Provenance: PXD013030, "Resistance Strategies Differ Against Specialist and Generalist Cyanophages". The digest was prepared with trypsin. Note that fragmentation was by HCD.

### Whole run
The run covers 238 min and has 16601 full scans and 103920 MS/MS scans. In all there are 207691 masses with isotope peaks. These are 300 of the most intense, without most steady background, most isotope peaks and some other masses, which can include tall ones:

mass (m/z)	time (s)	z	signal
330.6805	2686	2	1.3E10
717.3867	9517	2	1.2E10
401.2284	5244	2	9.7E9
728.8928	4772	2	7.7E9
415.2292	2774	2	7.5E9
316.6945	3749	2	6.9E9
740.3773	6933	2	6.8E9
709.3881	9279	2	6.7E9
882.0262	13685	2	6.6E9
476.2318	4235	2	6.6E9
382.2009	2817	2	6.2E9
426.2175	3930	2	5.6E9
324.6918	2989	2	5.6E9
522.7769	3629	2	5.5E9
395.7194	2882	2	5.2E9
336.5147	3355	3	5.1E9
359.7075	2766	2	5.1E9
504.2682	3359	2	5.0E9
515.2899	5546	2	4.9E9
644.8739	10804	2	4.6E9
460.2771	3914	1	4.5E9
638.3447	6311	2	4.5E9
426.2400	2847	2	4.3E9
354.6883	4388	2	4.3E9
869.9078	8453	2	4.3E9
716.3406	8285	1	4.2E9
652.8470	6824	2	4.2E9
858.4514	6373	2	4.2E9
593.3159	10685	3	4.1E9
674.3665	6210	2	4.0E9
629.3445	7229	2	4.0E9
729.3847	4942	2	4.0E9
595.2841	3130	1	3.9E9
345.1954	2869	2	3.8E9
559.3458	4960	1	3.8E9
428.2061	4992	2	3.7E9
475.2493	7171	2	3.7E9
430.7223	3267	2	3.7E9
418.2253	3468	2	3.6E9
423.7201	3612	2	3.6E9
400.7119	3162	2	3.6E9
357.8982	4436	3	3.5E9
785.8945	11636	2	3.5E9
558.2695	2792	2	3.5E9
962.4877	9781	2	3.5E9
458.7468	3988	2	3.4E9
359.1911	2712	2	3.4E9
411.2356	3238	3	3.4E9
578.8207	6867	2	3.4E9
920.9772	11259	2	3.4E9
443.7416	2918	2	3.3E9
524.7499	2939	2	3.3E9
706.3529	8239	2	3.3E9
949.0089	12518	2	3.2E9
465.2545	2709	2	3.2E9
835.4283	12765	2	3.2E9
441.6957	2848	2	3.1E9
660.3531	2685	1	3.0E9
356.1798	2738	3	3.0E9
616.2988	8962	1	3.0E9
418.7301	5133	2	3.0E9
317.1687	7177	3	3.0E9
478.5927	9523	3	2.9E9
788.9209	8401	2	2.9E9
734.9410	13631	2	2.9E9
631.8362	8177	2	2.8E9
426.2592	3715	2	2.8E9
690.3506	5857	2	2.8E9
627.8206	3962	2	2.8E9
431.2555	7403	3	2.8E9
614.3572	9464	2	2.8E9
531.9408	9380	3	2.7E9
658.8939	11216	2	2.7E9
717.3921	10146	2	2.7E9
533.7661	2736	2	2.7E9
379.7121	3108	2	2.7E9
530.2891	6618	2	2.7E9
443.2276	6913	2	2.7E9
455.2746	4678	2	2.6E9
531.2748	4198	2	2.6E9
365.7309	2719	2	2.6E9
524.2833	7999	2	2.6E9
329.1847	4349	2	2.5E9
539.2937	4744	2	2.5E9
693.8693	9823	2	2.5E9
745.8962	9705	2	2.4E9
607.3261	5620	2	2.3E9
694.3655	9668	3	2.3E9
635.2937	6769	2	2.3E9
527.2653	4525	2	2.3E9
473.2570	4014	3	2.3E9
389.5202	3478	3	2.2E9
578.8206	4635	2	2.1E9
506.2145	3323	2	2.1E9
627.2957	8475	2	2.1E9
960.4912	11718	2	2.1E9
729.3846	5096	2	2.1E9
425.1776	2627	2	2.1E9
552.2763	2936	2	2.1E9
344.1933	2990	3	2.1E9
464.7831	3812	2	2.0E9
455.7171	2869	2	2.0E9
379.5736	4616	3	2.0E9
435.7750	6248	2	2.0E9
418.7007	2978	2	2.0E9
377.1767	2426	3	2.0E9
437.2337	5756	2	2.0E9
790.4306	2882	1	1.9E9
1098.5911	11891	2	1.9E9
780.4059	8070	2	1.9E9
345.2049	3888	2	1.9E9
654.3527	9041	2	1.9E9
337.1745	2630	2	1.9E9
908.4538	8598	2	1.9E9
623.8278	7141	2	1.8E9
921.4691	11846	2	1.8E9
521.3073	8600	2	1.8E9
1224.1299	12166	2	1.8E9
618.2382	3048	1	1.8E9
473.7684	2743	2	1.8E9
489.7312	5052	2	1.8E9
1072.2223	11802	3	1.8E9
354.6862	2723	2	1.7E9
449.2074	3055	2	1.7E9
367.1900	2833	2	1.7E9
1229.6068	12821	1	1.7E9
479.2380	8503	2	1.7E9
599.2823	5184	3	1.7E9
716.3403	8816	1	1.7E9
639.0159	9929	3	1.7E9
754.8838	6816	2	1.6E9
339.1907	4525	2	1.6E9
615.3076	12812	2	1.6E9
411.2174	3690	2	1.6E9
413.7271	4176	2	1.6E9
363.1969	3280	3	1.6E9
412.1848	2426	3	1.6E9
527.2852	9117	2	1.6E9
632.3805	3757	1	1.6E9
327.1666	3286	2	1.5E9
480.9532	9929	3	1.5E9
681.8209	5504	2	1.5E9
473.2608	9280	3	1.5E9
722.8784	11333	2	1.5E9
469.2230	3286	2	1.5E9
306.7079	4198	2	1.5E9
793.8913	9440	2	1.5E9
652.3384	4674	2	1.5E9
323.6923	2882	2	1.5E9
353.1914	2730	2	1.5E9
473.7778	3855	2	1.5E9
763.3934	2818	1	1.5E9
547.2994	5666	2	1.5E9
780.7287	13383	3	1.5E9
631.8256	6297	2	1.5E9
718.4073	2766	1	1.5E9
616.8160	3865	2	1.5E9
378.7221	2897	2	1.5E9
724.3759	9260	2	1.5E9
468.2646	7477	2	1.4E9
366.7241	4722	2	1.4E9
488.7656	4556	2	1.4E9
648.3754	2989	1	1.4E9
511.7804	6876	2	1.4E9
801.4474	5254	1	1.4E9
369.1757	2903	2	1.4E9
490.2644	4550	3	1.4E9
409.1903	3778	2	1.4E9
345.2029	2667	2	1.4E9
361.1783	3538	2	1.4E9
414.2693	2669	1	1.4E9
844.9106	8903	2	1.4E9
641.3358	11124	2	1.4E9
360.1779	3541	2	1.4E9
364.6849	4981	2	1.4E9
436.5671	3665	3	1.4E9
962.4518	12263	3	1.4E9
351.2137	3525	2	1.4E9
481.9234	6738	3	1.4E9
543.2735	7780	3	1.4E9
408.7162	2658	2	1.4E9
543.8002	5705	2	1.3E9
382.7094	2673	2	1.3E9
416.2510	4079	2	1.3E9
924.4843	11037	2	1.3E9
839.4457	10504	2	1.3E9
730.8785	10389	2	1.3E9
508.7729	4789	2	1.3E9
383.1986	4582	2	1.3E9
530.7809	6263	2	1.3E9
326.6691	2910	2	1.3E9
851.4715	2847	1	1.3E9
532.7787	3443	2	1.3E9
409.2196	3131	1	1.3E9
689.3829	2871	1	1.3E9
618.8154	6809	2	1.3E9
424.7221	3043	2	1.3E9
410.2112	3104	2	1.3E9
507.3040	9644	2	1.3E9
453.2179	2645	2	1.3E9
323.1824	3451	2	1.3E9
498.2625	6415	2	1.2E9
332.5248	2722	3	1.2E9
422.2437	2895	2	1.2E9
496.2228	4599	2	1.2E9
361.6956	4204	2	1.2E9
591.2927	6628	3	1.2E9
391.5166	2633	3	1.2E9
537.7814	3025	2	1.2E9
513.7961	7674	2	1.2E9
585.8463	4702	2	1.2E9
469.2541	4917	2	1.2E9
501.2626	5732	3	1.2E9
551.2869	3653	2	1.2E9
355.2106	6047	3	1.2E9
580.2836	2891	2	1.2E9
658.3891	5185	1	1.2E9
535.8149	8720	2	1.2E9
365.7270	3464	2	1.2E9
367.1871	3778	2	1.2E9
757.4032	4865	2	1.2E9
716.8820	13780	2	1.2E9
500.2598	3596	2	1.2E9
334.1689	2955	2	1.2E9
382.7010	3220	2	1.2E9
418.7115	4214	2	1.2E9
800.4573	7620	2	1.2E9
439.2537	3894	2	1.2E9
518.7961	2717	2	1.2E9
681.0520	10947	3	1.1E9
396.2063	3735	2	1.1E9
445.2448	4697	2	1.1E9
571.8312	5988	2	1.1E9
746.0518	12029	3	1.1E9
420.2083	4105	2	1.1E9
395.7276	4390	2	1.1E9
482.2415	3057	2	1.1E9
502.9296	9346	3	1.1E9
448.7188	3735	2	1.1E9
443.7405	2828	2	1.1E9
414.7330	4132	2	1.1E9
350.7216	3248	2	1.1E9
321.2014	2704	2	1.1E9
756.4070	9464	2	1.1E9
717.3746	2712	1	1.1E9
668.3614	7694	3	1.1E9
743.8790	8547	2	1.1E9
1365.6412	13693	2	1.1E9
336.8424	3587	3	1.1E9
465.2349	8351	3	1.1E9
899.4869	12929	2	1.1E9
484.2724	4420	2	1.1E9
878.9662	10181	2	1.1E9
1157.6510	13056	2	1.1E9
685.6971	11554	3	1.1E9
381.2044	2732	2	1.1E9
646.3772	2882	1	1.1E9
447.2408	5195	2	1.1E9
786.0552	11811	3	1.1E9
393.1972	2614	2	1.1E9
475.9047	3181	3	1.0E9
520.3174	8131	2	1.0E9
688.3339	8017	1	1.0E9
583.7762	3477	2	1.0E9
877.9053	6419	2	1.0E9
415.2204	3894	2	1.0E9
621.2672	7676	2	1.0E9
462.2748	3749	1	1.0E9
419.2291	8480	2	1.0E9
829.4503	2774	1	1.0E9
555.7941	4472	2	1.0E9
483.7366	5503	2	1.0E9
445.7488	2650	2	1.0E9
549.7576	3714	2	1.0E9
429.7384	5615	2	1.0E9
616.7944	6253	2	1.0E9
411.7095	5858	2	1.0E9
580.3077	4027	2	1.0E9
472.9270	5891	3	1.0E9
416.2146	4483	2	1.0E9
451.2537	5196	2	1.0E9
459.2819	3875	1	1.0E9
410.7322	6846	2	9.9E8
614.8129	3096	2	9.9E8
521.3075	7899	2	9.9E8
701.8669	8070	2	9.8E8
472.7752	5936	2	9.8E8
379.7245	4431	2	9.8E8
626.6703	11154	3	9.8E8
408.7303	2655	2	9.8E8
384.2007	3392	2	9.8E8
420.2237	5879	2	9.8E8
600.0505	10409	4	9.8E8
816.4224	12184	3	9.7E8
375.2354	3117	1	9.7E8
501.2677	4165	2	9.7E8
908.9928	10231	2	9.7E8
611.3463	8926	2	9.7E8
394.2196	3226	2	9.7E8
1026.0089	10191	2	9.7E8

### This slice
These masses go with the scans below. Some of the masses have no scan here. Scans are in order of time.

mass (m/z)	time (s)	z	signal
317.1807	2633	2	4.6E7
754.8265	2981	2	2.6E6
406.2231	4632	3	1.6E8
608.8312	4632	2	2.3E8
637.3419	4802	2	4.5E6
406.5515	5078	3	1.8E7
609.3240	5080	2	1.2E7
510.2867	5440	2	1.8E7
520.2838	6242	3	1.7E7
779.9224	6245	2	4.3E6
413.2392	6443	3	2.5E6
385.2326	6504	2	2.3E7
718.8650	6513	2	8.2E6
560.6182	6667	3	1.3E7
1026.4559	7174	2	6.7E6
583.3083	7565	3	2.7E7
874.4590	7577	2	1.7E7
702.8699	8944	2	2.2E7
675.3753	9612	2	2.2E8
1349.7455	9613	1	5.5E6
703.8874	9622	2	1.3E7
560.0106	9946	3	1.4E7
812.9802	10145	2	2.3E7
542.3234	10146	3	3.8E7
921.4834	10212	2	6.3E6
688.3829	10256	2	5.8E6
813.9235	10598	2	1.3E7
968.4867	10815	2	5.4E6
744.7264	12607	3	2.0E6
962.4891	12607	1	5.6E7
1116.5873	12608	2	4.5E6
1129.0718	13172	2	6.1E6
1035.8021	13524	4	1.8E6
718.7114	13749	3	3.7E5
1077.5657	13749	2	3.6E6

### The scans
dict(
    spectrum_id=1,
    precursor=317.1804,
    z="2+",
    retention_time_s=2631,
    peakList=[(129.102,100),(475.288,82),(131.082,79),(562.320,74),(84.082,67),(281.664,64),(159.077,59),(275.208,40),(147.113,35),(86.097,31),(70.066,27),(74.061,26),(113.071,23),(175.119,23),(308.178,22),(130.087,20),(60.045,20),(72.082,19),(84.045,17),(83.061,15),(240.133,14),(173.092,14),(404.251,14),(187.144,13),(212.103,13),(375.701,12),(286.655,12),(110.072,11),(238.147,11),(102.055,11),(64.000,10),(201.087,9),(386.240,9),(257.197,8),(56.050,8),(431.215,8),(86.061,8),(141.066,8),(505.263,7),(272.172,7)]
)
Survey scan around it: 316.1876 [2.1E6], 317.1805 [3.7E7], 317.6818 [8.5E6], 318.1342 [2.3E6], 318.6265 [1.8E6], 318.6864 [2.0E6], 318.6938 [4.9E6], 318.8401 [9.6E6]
Peptide: none found

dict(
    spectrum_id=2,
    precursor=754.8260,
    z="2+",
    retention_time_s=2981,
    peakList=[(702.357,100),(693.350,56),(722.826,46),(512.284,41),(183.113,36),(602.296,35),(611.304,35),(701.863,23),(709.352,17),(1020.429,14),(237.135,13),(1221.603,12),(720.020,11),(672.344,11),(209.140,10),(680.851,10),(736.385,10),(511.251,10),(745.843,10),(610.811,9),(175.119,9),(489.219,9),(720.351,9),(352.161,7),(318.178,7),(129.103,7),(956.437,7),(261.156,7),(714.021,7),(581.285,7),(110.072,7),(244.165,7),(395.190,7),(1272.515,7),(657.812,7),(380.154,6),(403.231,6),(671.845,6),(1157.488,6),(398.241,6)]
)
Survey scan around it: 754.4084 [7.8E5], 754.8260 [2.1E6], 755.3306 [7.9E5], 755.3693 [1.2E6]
Peptide: HVDHPEEM[+15.9949]DVER (fairly confident)
Peak assignments: 110.072 = immonium H; 175.119 = y1; 209.140 = a2; 237.135 = b2; 352.161 = b3; 403.231 = y3; 489.219 = b4; 722.826 = parent-CH4SO++; 956.437 = y8-CH4SO; 1020.429 = y8; 1157.488 = y9; 1272.515 = y10

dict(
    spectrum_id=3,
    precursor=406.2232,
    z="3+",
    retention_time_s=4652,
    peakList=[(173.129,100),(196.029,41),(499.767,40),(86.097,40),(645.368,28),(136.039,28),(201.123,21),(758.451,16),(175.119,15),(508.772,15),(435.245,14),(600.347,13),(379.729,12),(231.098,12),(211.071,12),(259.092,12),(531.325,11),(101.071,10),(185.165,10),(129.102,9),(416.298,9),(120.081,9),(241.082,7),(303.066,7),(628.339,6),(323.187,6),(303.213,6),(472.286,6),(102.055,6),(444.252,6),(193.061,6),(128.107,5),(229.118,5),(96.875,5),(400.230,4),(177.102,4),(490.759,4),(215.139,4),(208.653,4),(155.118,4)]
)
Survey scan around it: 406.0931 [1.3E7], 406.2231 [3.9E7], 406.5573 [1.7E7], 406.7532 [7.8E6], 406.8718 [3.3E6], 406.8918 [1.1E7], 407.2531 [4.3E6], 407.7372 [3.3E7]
Peptide: TVEEINDLKR (confident)
Peak assignments: 86.097 = immonium L/I; 102.055 = immonium E; 173.129 = a2; 175.119 = y1; 201.123 = b2; 208.653 = y3++; 229.118 = VE internal; 231.098 = EE-CO internal; 241.082 = EE-H2O internal; 259.092 = EE internal; 303.213 = y2; 323.187 = y5++; 379.729 = y6++; 416.298 = y3; 435.245 = y7-H2O++; 444.252 = y7++; 499.767 = y8-H2O++; 508.772 = y8++; 531.325 = y4; 628.339 = y5-NH3; 645.368 = y5; 758.451 = y6

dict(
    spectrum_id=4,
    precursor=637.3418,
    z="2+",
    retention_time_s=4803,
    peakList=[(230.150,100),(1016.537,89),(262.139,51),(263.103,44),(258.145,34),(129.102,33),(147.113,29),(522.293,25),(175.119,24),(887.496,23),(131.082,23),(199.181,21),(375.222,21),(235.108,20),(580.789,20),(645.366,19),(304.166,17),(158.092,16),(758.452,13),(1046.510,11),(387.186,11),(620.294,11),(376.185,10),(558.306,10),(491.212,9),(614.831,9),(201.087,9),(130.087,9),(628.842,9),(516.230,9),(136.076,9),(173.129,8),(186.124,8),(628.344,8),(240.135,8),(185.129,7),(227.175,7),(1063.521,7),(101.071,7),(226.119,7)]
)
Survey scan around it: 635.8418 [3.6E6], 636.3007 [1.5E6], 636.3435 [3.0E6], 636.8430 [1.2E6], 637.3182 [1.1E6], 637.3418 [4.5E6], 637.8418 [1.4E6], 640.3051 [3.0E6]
Compared with scan 3, this peptide measures about 57.02 Da heavier. Shared peaks include scan 3's y1, y5 and y6. Moved by the same mass: scan 3's b2 to 258.145.
Peptide: [+57.0215]-TVEEINDLKR (fairly confident)
Peak assignments: 131.082 = a1; 158.092 = y1-NH3; 175.119 = y1; 230.150 = a2; 240.135 = b2-H2O; 258.145 = b2; 387.186 = b3; 516.230 = b4; 558.306 = y9++; 645.366 = y5; 758.452 = y6; 887.496 = y7; 1016.537 = y8

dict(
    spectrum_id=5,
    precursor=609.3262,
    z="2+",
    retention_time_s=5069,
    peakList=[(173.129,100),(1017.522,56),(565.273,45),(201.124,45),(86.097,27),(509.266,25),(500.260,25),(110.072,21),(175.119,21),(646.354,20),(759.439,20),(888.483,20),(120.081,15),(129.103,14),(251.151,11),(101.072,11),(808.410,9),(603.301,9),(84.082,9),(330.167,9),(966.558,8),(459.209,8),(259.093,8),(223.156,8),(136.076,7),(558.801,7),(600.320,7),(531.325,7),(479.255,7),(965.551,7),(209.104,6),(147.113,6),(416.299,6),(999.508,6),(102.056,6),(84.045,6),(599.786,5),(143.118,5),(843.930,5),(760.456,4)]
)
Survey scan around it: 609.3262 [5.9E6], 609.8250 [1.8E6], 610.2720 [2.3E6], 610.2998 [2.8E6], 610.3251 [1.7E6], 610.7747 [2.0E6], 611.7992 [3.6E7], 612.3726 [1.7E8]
Compared with scan 3, this peptide measures about 0.99 Da heavier. Recurring here: that scan's b2, y1, y3 and y4. Shifted by that mass, divided by the ion's charge: scan 3's y5 to 646.354, y6 to 759.439, y8++ to 509.266.
Peptide: TVEEIN[+0.9840]DLKR (confident)
Peak assignments: 84.045 = immonium E-H2O; 84.082 = immonium K-NH3; 86.097 = immonium L/I; 102.056 = immonium E; 173.129 = a2; 175.119 = y1; 201.124 = b2; 259.093 = EE internal; 330.167 = b3; 416.299 = y3; 459.209 = b4; 500.260 = y8-H2O++; 509.266 = y8++; 531.325 = y4; 558.801 = y9++; 600.320 = parent-H2O++; 646.354 = y5; 759.439 = y6; 888.483 = y7; 999.508 = y8-H2O; 1017.522 = y8

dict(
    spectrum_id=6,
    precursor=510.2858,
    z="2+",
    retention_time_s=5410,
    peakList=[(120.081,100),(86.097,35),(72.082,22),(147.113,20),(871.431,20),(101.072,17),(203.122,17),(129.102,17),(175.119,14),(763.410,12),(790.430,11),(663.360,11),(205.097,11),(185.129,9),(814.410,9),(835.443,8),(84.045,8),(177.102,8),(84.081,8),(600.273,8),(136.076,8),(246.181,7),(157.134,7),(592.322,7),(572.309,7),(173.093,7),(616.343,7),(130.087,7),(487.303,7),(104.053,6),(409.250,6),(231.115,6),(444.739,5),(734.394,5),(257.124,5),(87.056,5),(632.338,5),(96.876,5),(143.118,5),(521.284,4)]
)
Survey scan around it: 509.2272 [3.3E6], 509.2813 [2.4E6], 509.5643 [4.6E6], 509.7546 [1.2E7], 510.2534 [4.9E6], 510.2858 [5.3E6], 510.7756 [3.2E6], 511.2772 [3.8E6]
Peptide: IATAAAAFQR (confident)
Peak assignments: 84.045 = immonium Q-NH3; 86.097 = immonium L/I; 101.072 = immonium Q; 120.081 = immonium F; 157.134 = a2; 173.093 = AT internal; 175.119 = y1; 185.129 = b2; 444.739 = y9-H2O++; 521.284 = y4; 592.322 = y5; 663.360 = y6; 734.394 = y7; 835.443 = y8

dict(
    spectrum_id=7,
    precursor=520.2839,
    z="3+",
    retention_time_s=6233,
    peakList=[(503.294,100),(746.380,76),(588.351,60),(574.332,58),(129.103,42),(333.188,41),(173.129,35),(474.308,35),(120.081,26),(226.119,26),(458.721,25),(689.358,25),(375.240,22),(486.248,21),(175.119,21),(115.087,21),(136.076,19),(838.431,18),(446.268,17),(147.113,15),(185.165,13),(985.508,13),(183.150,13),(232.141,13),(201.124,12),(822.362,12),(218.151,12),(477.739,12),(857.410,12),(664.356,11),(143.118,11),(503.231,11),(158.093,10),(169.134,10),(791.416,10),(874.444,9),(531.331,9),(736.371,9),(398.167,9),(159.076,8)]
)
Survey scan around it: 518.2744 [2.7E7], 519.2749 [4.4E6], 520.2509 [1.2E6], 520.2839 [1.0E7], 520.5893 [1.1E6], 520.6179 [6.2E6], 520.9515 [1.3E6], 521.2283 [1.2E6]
Peptide: KFVVGGPQGDAGLTGR (confident)
Peak assignments: 120.081 = immonium F; 158.093 = y1-NH3; 159.076 = TG internal; 175.119 = y1; 226.119 = PQ internal; 232.141 = y2; 333.188 = y3; 375.240 = b3; 398.167 = PQGD internal; 446.268 = y4; 474.308 = b4; 477.739 = y10-NH3++; 486.248 = y10++; 503.294 = y5; 531.331 = b5; 574.332 = y6; 588.351 = b6; 664.356 = b14++; 689.358 = y7; 746.380 = y8; 857.410 = y9-NH3; 874.444 = y9; 985.508 = b10

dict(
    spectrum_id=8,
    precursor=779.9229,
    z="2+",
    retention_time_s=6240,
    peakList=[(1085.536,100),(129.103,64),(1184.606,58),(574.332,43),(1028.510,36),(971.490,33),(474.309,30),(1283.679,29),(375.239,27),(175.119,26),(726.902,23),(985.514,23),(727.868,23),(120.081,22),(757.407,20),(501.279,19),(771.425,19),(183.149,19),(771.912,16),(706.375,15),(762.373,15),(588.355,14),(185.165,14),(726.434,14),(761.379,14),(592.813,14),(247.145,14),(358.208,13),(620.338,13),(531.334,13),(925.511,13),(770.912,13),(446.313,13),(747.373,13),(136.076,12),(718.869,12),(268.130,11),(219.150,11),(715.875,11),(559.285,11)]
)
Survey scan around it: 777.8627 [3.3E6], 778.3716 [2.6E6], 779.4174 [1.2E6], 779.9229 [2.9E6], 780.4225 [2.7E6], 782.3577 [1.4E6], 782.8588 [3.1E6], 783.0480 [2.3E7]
Same neutral mass as scan 7, at another charge and at about the same time. Shared peaks include that scan's b3, b4, b5, b6, b10, y1 and y6.
Peptide: KFVVGGPQGDAGLTGR (confident)
Peak assignments: 120.081 = immonium F; 175.119 = y1; 219.150 = FV-CO internal; 247.145 = FV internal; 375.239 = b3; 446.313 = a4; 474.309 = b4; 531.334 = b5; 574.332 = y6; 588.355 = b6; 592.813 = y13++; 715.875 = y15++; 770.912 = parent-H2O++; 971.490 = y10; 985.514 = b10; 1028.510 = y11; 1085.536 = y12; 1184.606 = y13; 1283.679 = y14

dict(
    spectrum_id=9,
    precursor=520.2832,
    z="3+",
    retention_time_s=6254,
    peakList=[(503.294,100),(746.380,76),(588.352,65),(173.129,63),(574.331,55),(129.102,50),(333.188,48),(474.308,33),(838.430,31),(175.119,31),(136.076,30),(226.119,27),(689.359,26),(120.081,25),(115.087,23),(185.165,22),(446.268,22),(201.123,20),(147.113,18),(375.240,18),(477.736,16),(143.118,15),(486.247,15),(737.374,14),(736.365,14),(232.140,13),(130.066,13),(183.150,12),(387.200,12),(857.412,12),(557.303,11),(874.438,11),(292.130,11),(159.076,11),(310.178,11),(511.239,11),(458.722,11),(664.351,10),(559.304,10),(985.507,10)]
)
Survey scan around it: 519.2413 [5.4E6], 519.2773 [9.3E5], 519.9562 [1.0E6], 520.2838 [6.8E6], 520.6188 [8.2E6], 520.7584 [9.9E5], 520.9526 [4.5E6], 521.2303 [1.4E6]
Same precursor as scan 7 and at about the same time. Shared peaks include that scan's y3, y4, y5, y6, y7, y8, y9 and y10++.
Peptide: KFVVGGPQGDAGLTGR (confident)
Peak assignments: 120.081 = immonium F; 159.076 = TG internal; 175.119 = y1; 226.119 = PQ internal; 232.140 = y2; 333.188 = y3; 375.240 = b3; 446.268 = y4; 474.308 = b4; 477.736 = y10-NH3++; 486.247 = y10++; 503.294 = y5; 557.303 = y6-NH3; 574.331 = y6; 588.352 = b6; 664.351 = b14++; 689.359 = y7; 746.380 = y8; 857.412 = y9-NH3; 874.438 = y9; 985.507 = b10

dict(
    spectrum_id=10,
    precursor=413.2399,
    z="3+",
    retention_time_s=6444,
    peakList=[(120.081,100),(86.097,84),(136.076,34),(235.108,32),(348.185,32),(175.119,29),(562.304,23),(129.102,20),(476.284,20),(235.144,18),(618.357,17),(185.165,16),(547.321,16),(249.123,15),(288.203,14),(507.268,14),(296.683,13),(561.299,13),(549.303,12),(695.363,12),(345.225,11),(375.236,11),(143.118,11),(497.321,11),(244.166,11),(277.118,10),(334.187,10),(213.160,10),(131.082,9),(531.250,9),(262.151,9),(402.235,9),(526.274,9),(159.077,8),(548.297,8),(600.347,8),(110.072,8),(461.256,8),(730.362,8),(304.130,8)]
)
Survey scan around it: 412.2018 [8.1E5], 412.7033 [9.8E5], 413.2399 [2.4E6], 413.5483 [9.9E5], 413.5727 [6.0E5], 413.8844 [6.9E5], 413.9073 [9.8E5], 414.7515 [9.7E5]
Peptide: GAHQLLAATLSR (confident)
Peak assignments: 86.097 = immonium L/I; 110.072 = immonium H; 175.119 = y1; 262.151 = y2; 375.236 = y3; 476.284 = y4; 507.268 = b5; 547.321 = y5; 600.347 = y6-H2O; 618.357 = y6

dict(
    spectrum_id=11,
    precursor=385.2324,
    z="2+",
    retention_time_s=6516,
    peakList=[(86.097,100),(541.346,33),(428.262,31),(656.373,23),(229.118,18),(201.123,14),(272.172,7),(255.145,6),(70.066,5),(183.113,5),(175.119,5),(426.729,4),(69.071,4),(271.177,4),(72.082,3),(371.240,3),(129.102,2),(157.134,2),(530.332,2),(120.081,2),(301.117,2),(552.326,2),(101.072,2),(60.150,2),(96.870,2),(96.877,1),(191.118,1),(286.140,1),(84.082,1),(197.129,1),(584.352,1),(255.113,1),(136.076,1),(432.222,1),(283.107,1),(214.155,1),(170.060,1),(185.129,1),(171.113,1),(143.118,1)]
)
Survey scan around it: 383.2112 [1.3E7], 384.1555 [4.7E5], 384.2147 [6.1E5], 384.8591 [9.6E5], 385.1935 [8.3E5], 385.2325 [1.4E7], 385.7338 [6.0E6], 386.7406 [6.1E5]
Peptide: IDIGVPR (confident)
Peak assignments: 70.066 = immonium P; 72.082 = immonium V; 86.097 = immonium L/I; 143.118 = IG-CO internal; 171.113 = IG internal; 175.119 = y1; 197.129 = VP internal; 201.123 = a2; 229.118 = b2; 255.145 = y2-NH3; 271.177 = y5++; 272.172 = y2; 286.140 = DIG internal; 371.240 = y3; 428.262 = y4; 541.346 = y5; 656.373 = y6

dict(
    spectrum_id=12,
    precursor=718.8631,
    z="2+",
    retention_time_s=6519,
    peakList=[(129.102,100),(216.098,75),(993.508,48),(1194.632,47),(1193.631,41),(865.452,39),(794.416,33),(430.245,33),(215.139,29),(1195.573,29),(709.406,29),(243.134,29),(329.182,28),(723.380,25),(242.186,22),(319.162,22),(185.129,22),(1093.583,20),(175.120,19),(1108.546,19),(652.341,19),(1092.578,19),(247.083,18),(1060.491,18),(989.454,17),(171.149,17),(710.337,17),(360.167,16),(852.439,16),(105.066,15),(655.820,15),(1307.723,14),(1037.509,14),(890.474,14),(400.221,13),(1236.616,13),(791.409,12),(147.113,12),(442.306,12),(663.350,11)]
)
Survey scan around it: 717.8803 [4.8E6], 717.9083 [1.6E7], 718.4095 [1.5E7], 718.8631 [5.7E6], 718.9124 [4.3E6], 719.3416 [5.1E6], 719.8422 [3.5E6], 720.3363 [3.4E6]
Peptide: SQLAM[+15.9949]VQTNW[+15.9949]VK (leaning)
Peak assignments: 129.102 = y1-H2O; 147.113 = y1; 216.098 = b2; 329.182 = b3; 400.221 = b4; 430.245 = y3-H2O; 663.350 = y5; 791.409 = y6; 890.474 = y7; 1037.509 = y8; 1108.546 = y9

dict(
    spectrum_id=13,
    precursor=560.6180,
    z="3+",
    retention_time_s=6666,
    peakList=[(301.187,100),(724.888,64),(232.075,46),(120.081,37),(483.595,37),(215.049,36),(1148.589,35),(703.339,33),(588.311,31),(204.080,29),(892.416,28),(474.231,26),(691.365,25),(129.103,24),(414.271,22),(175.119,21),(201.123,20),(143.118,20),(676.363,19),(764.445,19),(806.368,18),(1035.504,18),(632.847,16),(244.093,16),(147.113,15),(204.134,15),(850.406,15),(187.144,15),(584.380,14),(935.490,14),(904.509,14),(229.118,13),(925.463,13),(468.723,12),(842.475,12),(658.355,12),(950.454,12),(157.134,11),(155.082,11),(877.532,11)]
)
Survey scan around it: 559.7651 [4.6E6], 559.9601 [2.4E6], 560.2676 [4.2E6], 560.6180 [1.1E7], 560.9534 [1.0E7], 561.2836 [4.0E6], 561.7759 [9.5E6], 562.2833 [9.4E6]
Peptide: AC[+57.0215]PSC[+57.0215]GGLGHVAVLPGK (confident)
Peak assignments: 129.103 = y1-H2O; 147.113 = y1; 204.080 = a2; 204.134 = y2; 232.075 = b2; 301.187 = y3; 414.271 = y4; 483.595 = y15+++; 584.380 = y6; 632.847 = y13++; 676.363 = y14++; 724.888 = y15++; 877.532 = y9

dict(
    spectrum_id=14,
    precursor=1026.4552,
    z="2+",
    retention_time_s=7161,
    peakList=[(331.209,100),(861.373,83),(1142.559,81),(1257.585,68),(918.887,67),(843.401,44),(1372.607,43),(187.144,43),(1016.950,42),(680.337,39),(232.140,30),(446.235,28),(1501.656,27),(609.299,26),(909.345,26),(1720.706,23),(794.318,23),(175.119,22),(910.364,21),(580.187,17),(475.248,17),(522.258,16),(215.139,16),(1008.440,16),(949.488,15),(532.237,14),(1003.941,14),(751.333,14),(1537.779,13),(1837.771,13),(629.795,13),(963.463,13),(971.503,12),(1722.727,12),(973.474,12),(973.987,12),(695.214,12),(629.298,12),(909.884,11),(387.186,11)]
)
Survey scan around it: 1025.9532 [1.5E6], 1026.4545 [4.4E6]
Peptide: TIDGYEDN[+0.9840]GNKYAYDVGR with an M+1 precursor (fairly confident)
Peak assignments: 175.119 = y1; 187.144 = a2; 215.139 = b2; 232.140 = y2; 331.209 = y3; 387.186 = b4; 446.235 = y4; 532.237 = b5-H2O; 609.299 = y5; 629.298 = y11++; 629.795 = y11++ iso1; 680.337 = y6; 751.333 = y13++; 794.318 = b7; 843.401 = y7; 861.373 = y15++; 909.345 = b8; 909.884 = y16-H2O++; 910.364 = y16-NH3++; 918.887 = y16++; 971.503 = y8; 1016.950 = parent-H2O++; 1142.559 = y10; 1257.585 = y11; 1372.607 = y12; 1501.656 = y13; 1720.706 = b15

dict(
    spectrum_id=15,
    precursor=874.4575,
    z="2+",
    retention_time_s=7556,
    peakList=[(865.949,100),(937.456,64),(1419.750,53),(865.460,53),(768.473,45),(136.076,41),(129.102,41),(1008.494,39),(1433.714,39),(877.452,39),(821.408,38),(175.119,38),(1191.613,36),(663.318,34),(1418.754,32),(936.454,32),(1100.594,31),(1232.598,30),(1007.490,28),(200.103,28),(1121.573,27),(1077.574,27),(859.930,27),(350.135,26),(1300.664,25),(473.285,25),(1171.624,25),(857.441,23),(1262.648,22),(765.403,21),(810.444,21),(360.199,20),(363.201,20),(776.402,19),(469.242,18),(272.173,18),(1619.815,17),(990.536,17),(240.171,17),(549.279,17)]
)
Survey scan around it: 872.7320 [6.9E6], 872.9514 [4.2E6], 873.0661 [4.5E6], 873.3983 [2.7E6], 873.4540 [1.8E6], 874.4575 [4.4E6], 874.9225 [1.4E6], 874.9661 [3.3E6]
Peptide: KSVGNANSLTINWTSR (confident)
Peak assignments: 175.119 = y1; 363.201 = y3; 469.242 = b5-NH3; 549.279 = y4; 663.318 = y5; 776.402 = y6; 865.460 = parent-H2O++; 865.949 = parent-NH3++; 877.452 = y7; 990.536 = y8; 1077.574 = y9; 1191.613 = y10; 1262.648 = y11; 1433.714 = y13; 1619.815 = y15
Likely co-fragmented peptide: ADYVEAGQM[+15.9949]PVVLANR, 2+, precursor 874.94. Ions: 350.135 = b3; 360.199 = y3; 473.285 = y4; 768.473 = y7; 1100.594 = y10; 1171.624 = y11; 1300.664 = y12

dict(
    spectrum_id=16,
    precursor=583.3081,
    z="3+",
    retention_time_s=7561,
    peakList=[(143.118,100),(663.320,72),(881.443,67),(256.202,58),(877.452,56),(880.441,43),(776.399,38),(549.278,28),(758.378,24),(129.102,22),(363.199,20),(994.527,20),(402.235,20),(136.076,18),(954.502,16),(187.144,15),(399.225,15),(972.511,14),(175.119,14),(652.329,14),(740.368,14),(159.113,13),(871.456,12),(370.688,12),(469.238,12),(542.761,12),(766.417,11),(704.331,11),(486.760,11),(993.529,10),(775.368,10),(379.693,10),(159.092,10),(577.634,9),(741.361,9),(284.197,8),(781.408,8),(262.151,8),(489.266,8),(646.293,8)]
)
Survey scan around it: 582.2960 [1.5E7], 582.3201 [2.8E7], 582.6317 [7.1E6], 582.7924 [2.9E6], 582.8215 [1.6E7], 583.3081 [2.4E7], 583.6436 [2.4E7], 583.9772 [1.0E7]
Same neutral mass as scan 15, in a different charge state and at about the same time. Shared peaks include scan 15's y1, y3, y4, y5, y6 and y7.
Peptide: KSVGNANSLTINWTSR (confident)
Peak assignments: 159.092 = immonium W; 175.119 = y1; 262.151 = y2; 363.199 = y3; 370.688 = b8-H2O++; 379.693 = b8++; 469.238 = b5-NH3; 486.760 = b10++; 549.278 = y4; 577.634 = parent-NH3+++; 646.293 = y5-NH3; 663.320 = y5; 740.368 = b8-H2O; 758.378 = b8; 776.399 = y6; 871.456 = b9; 877.452 = y7; 954.502 = b10-H2O; 972.511 = b10

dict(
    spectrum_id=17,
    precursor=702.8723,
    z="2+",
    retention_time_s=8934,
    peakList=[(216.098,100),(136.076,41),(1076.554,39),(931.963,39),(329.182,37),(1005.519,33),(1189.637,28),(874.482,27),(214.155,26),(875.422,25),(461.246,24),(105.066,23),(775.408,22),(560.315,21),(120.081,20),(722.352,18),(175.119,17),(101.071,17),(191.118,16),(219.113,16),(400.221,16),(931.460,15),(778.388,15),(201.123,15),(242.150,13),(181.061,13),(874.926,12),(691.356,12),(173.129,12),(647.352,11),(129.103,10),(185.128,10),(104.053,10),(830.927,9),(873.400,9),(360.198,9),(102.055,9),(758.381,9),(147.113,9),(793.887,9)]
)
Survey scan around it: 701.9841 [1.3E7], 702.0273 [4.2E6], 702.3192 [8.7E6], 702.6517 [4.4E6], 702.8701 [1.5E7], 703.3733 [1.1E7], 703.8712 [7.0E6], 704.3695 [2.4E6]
Peptide: SQLAMVQTNWVK (confident)
Peak assignments: 101.071 = immonium Q; 104.053 = immonium M; 129.103 = y1-H2O; 147.113 = y1; 185.128 = LA internal; 214.155 = QL-CO internal; 216.098 = b2; 242.150 = QL internal; 329.182 = b3; 400.221 = b4; 647.352 = y5; 758.381 = b7; 775.408 = y6; 874.482 = y7; 1005.519 = y8; 1076.554 = y9; 1189.637 = y10

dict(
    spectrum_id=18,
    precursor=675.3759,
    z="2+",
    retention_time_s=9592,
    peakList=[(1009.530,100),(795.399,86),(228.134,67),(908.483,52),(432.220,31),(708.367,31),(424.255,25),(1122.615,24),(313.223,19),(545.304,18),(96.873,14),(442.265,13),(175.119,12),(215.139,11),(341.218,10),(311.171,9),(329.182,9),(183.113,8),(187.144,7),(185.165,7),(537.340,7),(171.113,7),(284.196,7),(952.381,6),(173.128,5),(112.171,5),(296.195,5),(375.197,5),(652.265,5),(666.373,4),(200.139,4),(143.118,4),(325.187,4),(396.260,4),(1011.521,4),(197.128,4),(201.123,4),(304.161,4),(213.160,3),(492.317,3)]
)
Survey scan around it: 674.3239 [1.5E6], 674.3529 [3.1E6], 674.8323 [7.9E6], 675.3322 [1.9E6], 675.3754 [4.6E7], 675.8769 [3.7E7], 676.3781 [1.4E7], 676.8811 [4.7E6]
Peptide: AGVITLSYLGAER (confident)
Peak assignments: 143.118 = LG-CO internal; 171.113 = LG internal; 173.128 = LS-CO internal; 175.119 = y1; 183.113 = LS-H2O internal; 185.165 = VI-CO internal; 187.144 = IT-CO internal; 197.128 = IT-H2O internal; 200.139 = a3; 201.123 = LS internal; 213.160 = VI internal; 215.139 = IT internal; 228.134 = b3; 304.161 = y2; 313.223 = a4; 341.218 = b4; 375.197 = y3; 424.255 = b5-H2O; 432.220 = y4; 442.265 = b5; 537.340 = b6-H2O; 545.304 = y5; 666.373 = parent-H2O++; 708.367 = y6; 795.399 = y7; 908.483 = y8; 1009.530 = y9; 1122.615 = y10

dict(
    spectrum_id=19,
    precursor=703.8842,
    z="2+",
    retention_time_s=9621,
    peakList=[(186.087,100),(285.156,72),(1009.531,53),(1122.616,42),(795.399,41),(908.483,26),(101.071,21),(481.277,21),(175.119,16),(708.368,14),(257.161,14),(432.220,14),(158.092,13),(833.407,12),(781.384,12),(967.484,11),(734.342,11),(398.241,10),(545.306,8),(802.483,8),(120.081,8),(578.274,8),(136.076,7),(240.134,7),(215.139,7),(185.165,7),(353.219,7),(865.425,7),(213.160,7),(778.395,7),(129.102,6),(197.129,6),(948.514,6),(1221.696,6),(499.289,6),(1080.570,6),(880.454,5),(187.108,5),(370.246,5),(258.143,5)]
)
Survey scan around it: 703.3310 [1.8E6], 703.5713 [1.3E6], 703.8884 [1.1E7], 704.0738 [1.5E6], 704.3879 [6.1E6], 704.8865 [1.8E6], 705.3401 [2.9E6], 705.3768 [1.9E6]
Compared with scan 18, the neutral mass is about 57.02 Da heavier. Shared peaks include that scan's y1, y4, y5, y6, y7, y8, y9 and y10. Moved by the same mass: that scan's b3 to 285.156, b4 to 398.241, b5 to 499.289.
Peptide: [+57.0215]-AGVITLSYLGAER (leaning)
Peak assignments: 101.071 = a1; 136.076 = immonium Y; 158.092 = a2; 175.119 = y1; 185.165 = VI-CO internal; 186.087 = b2; 197.129 = IT-H2O internal; 213.160 = VI internal; 215.139 = IT internal; 257.161 = a3; 285.156 = b3; 370.246 = a4; 398.241 = b4; 432.220 = y4; 481.277 = b5-H2O; 499.289 = b5; 545.306 = y5; 708.368 = y6; 795.399 = y7; 908.483 = y8; 1009.531 = y9; 1122.616 = y10

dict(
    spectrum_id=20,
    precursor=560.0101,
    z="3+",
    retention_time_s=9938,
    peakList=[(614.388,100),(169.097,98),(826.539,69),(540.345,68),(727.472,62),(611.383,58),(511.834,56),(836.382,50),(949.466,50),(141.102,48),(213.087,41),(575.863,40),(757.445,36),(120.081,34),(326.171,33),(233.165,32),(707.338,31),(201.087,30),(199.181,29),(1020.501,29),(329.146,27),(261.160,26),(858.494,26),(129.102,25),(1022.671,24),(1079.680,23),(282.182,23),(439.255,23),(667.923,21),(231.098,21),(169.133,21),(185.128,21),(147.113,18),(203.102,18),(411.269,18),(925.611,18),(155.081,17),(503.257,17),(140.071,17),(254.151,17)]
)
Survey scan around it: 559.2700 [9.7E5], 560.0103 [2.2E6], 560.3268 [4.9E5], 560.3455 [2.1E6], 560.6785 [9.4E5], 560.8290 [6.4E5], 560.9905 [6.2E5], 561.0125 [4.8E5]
Peptide: ETLIAAGPVVLPELKK (confident)
Peak assignments: 129.102 = y1-H2O; 147.113 = y1; 155.081 = GP internal; 185.128 = IA internal; 203.102 = a2; 213.087 = b2-H2O; 231.098 = b2; 254.151 = GPV internal; 326.171 = b3-H2O; 439.255 = b4-H2O; 511.834 = y9++; 540.345 = y10++; 575.863 = y11++; 611.383 = y12++; 614.388 = y5; 667.923 = y13++; 727.472 = y6; 826.539 = y7; 925.611 = y8; 1022.671 = y9; 1079.680 = y10

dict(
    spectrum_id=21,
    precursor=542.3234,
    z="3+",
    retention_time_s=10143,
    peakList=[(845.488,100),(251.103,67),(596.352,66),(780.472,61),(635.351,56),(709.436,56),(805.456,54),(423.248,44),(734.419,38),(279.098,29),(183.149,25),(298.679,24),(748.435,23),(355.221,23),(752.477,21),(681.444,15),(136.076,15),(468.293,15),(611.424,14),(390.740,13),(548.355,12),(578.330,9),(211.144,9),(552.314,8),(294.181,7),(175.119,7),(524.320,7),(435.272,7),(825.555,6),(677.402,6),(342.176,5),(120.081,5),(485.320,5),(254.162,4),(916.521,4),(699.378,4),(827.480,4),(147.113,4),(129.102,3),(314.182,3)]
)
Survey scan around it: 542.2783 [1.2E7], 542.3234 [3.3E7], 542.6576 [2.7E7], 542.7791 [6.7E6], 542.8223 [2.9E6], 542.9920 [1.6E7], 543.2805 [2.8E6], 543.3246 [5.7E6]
Peptide: RPTIQLAPLGGGGLFK (confident)
Peak assignments: 120.081 = immonium F; 129.102 = y1-H2O; 147.113 = y1; 183.149 = PL-CO internal; 211.144 = PL internal; 254.162 = b2; 294.181 = y2; 298.679 = b5++; 355.221 = b6++; 390.740 = b7++; 423.248 = y9++; 468.293 = b4; 524.320 = b10++; 578.330 = y6; 596.352 = b5; 635.351 = y7; 677.402 = y14-H2O++; 681.444 = a6; 709.436 = b6; 748.435 = y8; 752.477 = a7; 780.472 = b7; 845.488 = y9; 916.521 = y10

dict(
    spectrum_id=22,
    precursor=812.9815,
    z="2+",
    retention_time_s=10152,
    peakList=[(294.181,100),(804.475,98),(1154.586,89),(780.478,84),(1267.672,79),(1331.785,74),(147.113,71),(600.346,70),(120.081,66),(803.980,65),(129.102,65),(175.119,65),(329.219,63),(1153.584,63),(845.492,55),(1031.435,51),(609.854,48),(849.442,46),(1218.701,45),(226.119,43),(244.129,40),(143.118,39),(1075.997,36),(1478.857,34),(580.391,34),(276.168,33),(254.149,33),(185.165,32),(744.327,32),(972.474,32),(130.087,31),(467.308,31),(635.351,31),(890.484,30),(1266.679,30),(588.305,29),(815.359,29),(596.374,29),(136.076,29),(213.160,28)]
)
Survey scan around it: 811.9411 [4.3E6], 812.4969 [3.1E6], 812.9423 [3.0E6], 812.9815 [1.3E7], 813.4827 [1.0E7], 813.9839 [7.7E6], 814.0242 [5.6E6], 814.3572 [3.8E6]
Same neutral mass as scan 21, at another charge and at about the same time. Recurring here: scan 21's b7, y1, y2, y7 and y9.
Peptide: RPTIQLAPLGGGGLFK (fairly confident)
Peak assignments: 120.081 = immonium F; 129.102 = y1-H2O; 130.087 = y1-NH3; 147.113 = y1; 294.181 = y2; 609.854 = b13++; 635.351 = y7; 780.478 = b7; 803.980 = parent-H2O++; 804.475 = parent-NH3++; 845.492 = y9; 1218.701 = b13; 1331.785 = b14; 1478.857 = b15

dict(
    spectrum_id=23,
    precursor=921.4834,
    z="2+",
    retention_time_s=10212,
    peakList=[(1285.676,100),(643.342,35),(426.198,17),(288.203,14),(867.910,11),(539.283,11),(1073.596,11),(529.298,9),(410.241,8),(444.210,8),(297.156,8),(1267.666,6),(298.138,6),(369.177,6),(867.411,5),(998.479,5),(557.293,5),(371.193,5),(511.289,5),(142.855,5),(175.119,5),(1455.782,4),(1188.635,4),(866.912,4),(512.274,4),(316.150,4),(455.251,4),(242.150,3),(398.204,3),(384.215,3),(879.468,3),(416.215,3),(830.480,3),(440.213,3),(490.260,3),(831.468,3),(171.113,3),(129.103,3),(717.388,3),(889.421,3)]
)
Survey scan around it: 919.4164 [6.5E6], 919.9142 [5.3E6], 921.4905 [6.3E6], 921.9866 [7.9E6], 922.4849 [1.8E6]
Peptide: ESVAGIPN[+0.9840]SGVIQVSDLR (confident)
Peak assignments: 171.113 = VA internal; 175.119 = y1; 242.150 = IQ internal; 288.203 = y2; 298.138 = b3-H2O; 316.150 = b3; 369.177 = b4-H2O; 416.215 = a5; 426.198 = b5-H2O; 444.210 = b5; 490.260 = y4; 529.298 = a6; 539.283 = b6-H2O; 557.293 = b6; 643.342 = y12++; 717.388 = y6; 830.480 = y7; 1073.596 = y10; 1267.666 = y12-H2O; 1285.676 = y12; 1455.782 = y14

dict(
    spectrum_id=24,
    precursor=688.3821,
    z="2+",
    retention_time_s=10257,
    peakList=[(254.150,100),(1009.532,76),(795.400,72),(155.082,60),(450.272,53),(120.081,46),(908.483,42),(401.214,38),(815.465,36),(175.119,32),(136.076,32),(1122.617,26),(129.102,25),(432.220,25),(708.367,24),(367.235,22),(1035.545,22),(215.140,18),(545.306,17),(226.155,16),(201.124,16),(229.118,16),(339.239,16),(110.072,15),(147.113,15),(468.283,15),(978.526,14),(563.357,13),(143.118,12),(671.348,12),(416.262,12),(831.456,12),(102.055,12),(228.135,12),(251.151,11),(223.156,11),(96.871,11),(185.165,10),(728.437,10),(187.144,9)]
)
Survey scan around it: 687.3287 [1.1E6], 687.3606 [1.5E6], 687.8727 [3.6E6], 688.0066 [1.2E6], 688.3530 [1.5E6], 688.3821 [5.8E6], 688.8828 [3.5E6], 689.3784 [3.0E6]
Against scan 18, the neutral mass is about 26.01 Da heavier. The peaks in common include that scan's y1, y4, y5, y6, y7, y8, y9 and y10. Moved by the same mass: that scan's b3 to 254.150, b4 to 367.235, b5 to 468.283.
Peptide: [+26.0157]-AGVITLSYLGAER (fairly confident)
Peak assignments: 102.055 = immonium E; 136.076 = immonium Y; 155.082 = b2; 175.119 = y1; 187.144 = IT-CO internal; 201.124 = LS internal; 215.140 = IT internal; 226.155 = a3; 254.150 = b3; 339.239 = a4; 367.235 = b4; 432.220 = y4; 450.272 = b5-H2O; 468.283 = b5; 545.306 = y5; 563.357 = b6-H2O; 708.367 = y6; 795.400 = y7; 831.456 = b8; 908.483 = y8; 1009.532 = y9; 1122.617 = y10

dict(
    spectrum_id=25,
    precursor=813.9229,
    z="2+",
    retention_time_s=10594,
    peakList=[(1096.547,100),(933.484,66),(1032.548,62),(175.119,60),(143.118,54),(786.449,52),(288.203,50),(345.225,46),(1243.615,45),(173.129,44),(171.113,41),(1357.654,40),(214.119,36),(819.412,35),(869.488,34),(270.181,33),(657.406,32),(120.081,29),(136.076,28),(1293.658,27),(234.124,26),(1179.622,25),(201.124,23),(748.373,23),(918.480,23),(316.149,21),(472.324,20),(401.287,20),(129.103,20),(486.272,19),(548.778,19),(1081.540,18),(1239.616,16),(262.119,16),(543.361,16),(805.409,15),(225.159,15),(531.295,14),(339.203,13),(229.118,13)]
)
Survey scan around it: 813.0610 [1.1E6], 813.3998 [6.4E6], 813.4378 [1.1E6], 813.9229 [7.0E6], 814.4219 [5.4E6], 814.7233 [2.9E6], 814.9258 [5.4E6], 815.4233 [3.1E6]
Peptide: GLVNFYM[+15.9949]ENAAIIR (confident)
Peak assignments: 120.081 = immonium F; 136.076 = immonium Y; 143.118 = a2; 171.113 = b2; 175.119 = y1; 214.119 = VN internal; 234.124 = NF-CO internal; 262.119 = NF internal; 270.181 = b3; 288.203 = y2; 401.287 = y3; 472.324 = y4; 531.295 = b5; 543.361 = y5; 548.778 = y9++; 657.406 = y6; 786.449 = y7; 805.409 = parent-NH3++; 869.488 = y8-CH4SO; 933.484 = y8; 1032.548 = y9-CH4SO; 1096.547 = y9; 1179.622 = y10-CH4SO; 1243.615 = y10; 1293.658 = y11-CH4SO; 1357.654 = y11

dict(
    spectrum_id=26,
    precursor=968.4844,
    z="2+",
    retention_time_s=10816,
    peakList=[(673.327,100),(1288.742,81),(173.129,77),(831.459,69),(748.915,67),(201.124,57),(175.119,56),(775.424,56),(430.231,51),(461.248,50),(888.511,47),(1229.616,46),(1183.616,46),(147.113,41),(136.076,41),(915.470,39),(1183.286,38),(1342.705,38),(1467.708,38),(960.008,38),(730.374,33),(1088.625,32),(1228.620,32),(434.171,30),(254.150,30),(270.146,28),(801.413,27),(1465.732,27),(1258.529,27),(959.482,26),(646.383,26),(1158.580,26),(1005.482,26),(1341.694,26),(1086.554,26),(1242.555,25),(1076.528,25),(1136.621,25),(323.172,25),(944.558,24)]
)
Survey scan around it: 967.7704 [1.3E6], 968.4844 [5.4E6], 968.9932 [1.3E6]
Peptide: FQM[+15.9949]GLIADIQ[+0.9840]APDLETR with an M+1 precursor (tentative); or FQ[+0.9840]M[+15.9949]GLIADIQAPDLETR with an M+1 precursor (doubtful)
Peak assignments, taking the likeliest candidate: 175.119 = y1; 730.374 = y6; 801.413 = y7; 959.482 = parent-NH3++; 1158.580 = y10; 1229.616 = y11; 1342.705 = y12

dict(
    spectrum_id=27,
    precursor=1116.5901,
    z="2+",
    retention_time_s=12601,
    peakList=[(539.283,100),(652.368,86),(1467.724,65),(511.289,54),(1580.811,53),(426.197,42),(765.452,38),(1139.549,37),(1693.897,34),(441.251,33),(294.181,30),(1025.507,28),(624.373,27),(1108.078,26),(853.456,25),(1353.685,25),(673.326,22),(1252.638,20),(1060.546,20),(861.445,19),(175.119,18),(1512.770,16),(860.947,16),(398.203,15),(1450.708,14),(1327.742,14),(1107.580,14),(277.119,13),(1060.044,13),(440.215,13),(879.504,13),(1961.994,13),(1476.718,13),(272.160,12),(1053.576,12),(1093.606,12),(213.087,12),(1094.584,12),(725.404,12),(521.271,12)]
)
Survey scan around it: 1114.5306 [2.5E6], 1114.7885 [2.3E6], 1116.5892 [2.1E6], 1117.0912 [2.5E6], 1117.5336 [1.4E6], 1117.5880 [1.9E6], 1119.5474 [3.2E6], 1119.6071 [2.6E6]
Peptide: LPDGGVIINTLNGDQNVAFFK (confident)
Peak assignments: 213.087 = PD internal; 294.181 = y2; 426.197 = PDGGV internal; 440.215 = b5; 441.251 = y3; 511.289 = a6; 521.271 = b6-H2O; 539.283 = b6; 624.373 = a7; 652.368 = b7; 725.404 = y6; 765.452 = b8; 853.456 = y7; 879.504 = b9; 1025.507 = y9; 1060.044 = y20++; 1060.546 = y20++ iso1; 1107.580 = parent-H2O++; 1108.078 = parent-NH3++; 1139.549 = y10; 1252.638 = y11; 1353.685 = y12; 1450.708 = y13-NH3; 1467.724 = y13; 1580.811 = y14; 1693.897 = y15

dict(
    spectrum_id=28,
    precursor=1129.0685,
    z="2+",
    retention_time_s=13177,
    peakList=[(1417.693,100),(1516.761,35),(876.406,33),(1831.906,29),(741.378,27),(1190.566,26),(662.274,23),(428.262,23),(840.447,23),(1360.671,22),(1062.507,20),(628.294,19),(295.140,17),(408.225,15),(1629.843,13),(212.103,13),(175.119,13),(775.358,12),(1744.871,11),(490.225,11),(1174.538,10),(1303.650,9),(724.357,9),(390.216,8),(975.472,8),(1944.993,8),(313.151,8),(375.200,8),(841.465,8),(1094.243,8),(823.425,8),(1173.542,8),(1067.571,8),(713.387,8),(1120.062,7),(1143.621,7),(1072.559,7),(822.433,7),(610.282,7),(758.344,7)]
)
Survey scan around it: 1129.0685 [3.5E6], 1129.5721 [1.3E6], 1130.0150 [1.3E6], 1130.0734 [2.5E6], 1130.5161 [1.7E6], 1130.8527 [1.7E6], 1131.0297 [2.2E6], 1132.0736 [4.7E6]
Peptide: NPTLSDLVGGIQSVTLGDDEAR (confident)
Peak assignments: 175.119 = y1; 212.103 = b2; 295.140 = b3-H2O; 313.151 = b3; 375.200 = y3; 408.225 = b4-H2O; 490.225 = y4; 610.282 = b6-H2O; 628.294 = b6; 662.274 = y6; 713.387 = a7; 724.357 = b7-NH3; 741.378 = b7; 775.358 = y7; 822.433 = b8-H2O; 823.425 = b8-NH3; 840.447 = b8; 876.406 = y8; 975.472 = y9; 1062.507 = y10; 1067.571 = b11; 1120.062 = parent-H2O++; 1173.542 = y11-NH3; 1174.538 = y11-NH3 iso1; 1190.566 = y11; 1303.650 = y12; 1360.671 = y13; 1417.693 = y14; 1516.761 = y15; 1629.843 = y16; 1744.871 = y17; 1831.906 = y18; 1944.993 = y19

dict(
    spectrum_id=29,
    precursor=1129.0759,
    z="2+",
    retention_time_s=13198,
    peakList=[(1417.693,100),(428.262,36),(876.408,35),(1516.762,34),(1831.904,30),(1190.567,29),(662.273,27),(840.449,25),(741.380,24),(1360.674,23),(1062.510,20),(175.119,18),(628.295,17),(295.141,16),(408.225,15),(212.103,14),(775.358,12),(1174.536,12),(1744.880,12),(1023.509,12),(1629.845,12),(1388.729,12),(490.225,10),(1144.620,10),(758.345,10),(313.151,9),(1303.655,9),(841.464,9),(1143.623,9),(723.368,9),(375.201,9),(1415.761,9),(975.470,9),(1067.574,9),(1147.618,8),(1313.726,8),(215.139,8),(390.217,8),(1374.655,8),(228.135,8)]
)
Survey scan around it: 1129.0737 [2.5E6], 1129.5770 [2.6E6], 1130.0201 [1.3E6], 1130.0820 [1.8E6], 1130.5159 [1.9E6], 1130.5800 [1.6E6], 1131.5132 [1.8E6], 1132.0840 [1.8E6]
The same precursor as scan 28 and at about the same time. Recurring here: that scan's y11, y12, y13, y14, y15, y16, y17 and y18.
Peptide: NPTLSDLVGGIQSVTLGDDEAR (confident)
Peak assignments: 175.119 = y1; 212.103 = b2; 215.139 = TL internal; 228.135 = GGI internal; 295.141 = b3-H2O; 313.151 = b3; 375.201 = y3; 408.225 = b4-H2O; 490.225 = y4; 628.295 = b6; 662.273 = y6; 723.368 = b7-H2O; 741.380 = b7; 775.358 = y7; 840.449 = b8; 876.408 = y8; 975.470 = y9; 1062.510 = y10; 1067.574 = b11; 1190.567 = y11; 1303.655 = y12; 1360.674 = y13; 1417.693 = y14; 1516.762 = y15; 1629.845 = y16; 1744.880 = y17; 1831.904 = y18

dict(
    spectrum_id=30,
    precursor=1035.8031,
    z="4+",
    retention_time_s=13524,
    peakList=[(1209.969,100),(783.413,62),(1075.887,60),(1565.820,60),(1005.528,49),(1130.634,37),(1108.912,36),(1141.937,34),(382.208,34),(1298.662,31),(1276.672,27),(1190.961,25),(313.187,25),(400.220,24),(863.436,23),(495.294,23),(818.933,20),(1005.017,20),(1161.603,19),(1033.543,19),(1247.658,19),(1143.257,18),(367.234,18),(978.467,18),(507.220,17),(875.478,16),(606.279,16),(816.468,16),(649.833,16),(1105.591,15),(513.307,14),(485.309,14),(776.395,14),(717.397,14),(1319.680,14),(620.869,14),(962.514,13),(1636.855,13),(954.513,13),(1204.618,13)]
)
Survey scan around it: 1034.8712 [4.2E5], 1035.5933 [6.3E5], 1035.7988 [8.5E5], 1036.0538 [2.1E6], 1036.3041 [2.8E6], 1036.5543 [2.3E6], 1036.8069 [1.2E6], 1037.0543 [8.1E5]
Peptide: ALQSLGFVVPDGERFDTVTVTSALAPAVHQAVGEAGFNLR (fairly confident)
Peak assignments: 313.187 = b3; 382.208 = b4-H2O; 400.220 = b4; 485.309 = a5; 495.294 = b5-H2O; 513.307 = b5; 649.833 = y12++; 717.397 = b7; 783.413 = y15++; 816.468 = b8; 818.933 = y16++; 863.436 = y8; 875.478 = y17++; 954.513 = y19++; 962.514 = y9; 1005.017 = y20++; 1033.543 = y10; 1075.887 = y31+++; 1108.912 = y32+++; 1141.937 = y33+++; 1161.603 = y11; 1190.961 = y34+++; 1209.969 = y35+++; 1247.658 = y36+++; 1276.672 = y37+++; 1298.662 = y12; 1565.820 = y15; 1636.855 = y16

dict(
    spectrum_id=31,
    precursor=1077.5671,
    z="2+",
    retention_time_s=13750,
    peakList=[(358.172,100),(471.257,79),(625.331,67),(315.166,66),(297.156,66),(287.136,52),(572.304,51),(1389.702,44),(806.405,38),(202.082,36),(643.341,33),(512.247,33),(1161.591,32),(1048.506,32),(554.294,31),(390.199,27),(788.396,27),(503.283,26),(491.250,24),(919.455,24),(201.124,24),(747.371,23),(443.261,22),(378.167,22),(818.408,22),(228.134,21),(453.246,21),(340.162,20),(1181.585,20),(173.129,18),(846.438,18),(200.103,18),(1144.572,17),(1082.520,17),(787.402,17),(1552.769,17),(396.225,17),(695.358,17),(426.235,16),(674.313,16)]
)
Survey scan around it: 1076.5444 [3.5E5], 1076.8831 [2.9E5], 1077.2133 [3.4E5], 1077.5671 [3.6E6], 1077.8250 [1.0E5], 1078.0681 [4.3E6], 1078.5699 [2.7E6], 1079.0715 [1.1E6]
Peptide: SAQALTAYNQLLDYVINSLG (fairly confident)
Peak assignments: 173.129 = SL-CO internal; 200.103 = AQ internal; 201.124 = SL internal; 202.082 = NS internal; 228.134 = IN internal; 287.136 = b3; 297.156 = INS-H2O internal; 315.166 = INS internal; 340.162 = b4-H2O; 358.172 = b4; 378.167 = DYV internal; 390.199 = y4; 443.261 = a5; 453.246 = b5-H2O; 471.257 = b5; 491.250 = LDYV internal; 503.283 = y5; 554.294 = b6-H2O; 572.304 = b6; 625.331 = b7-H2O; 643.341 = b7; 788.396 = b8-H2O; 806.405 = b8; 1048.506 = b10; 1144.572 = b11-NH3; 1161.591 = b11; 1389.702 = b13; 1552.769 = b14

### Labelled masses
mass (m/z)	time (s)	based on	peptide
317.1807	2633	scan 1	unknown
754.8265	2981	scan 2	HVDHPEEM[+15.9949]DVER
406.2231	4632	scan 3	TVEEINDLKR
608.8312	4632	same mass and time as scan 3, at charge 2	TVEEINDLKR
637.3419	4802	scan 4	[+57.0215]-TVEEINDLKR
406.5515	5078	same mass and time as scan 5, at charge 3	TVEEIN[+0.9840]DLKR
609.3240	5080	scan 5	TVEEIN[+0.9840]DLKR
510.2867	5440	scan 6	IATAAAAFQR
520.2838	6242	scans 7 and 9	KFVVGGPQGDAGLTGR
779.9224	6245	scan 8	KFVVGGPQGDAGLTGR
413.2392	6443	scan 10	GAHQLLAATLSR
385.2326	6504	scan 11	IDIGVPR
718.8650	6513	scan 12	SQLAM[+15.9949]VQTNW[+15.9949]VK (uncertain)
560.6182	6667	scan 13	AC[+57.0215]PSC[+57.0215]GGLGHVAVLPGK
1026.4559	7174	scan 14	TIDGYEDN[+0.9840]GNKYAYDVGR with an M+1 precursor
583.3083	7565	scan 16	KSVGNANSLTINWTSR
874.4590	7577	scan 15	KSVGNANSLTINWTSR
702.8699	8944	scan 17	SQLAMVQTNWVK
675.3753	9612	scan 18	AGVITLSYLGAER
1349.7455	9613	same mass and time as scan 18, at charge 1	AGVITLSYLGAER
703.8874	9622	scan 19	[+57.0215]-AGVITLSYLGAER (uncertain)
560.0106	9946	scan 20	ETLIAAGPVVLPELKK
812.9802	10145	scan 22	RPTIQLAPLGGGGLFK
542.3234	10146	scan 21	RPTIQLAPLGGGGLFK
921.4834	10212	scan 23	ESVAGIPN[+0.9840]SGVIQVSDLR
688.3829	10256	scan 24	[+26.0157]-AGVITLSYLGAER
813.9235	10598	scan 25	GLVNFYM[+15.9949]ENAAIIR
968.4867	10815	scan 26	FQM[+15.9949]GLIADIQ[+0.9840]APDLETR with an M+1 precursor (uncertain)
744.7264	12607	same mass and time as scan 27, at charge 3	LPDGGVIINTLNGDQNVAFFK
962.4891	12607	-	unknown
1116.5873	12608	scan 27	LPDGGVIINTLNGDQNVAFFK
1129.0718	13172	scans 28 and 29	NPTLSDLVGGIQSVTLGDDEAR
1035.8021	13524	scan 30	ALQSLGFVVPDGERFDTVTVTSALAPAVHQAVGEAGFNLR
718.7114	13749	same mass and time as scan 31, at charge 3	SAQALTAYNQLLDYVINSLG
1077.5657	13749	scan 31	SAQALTAYNQLLDYVINSLG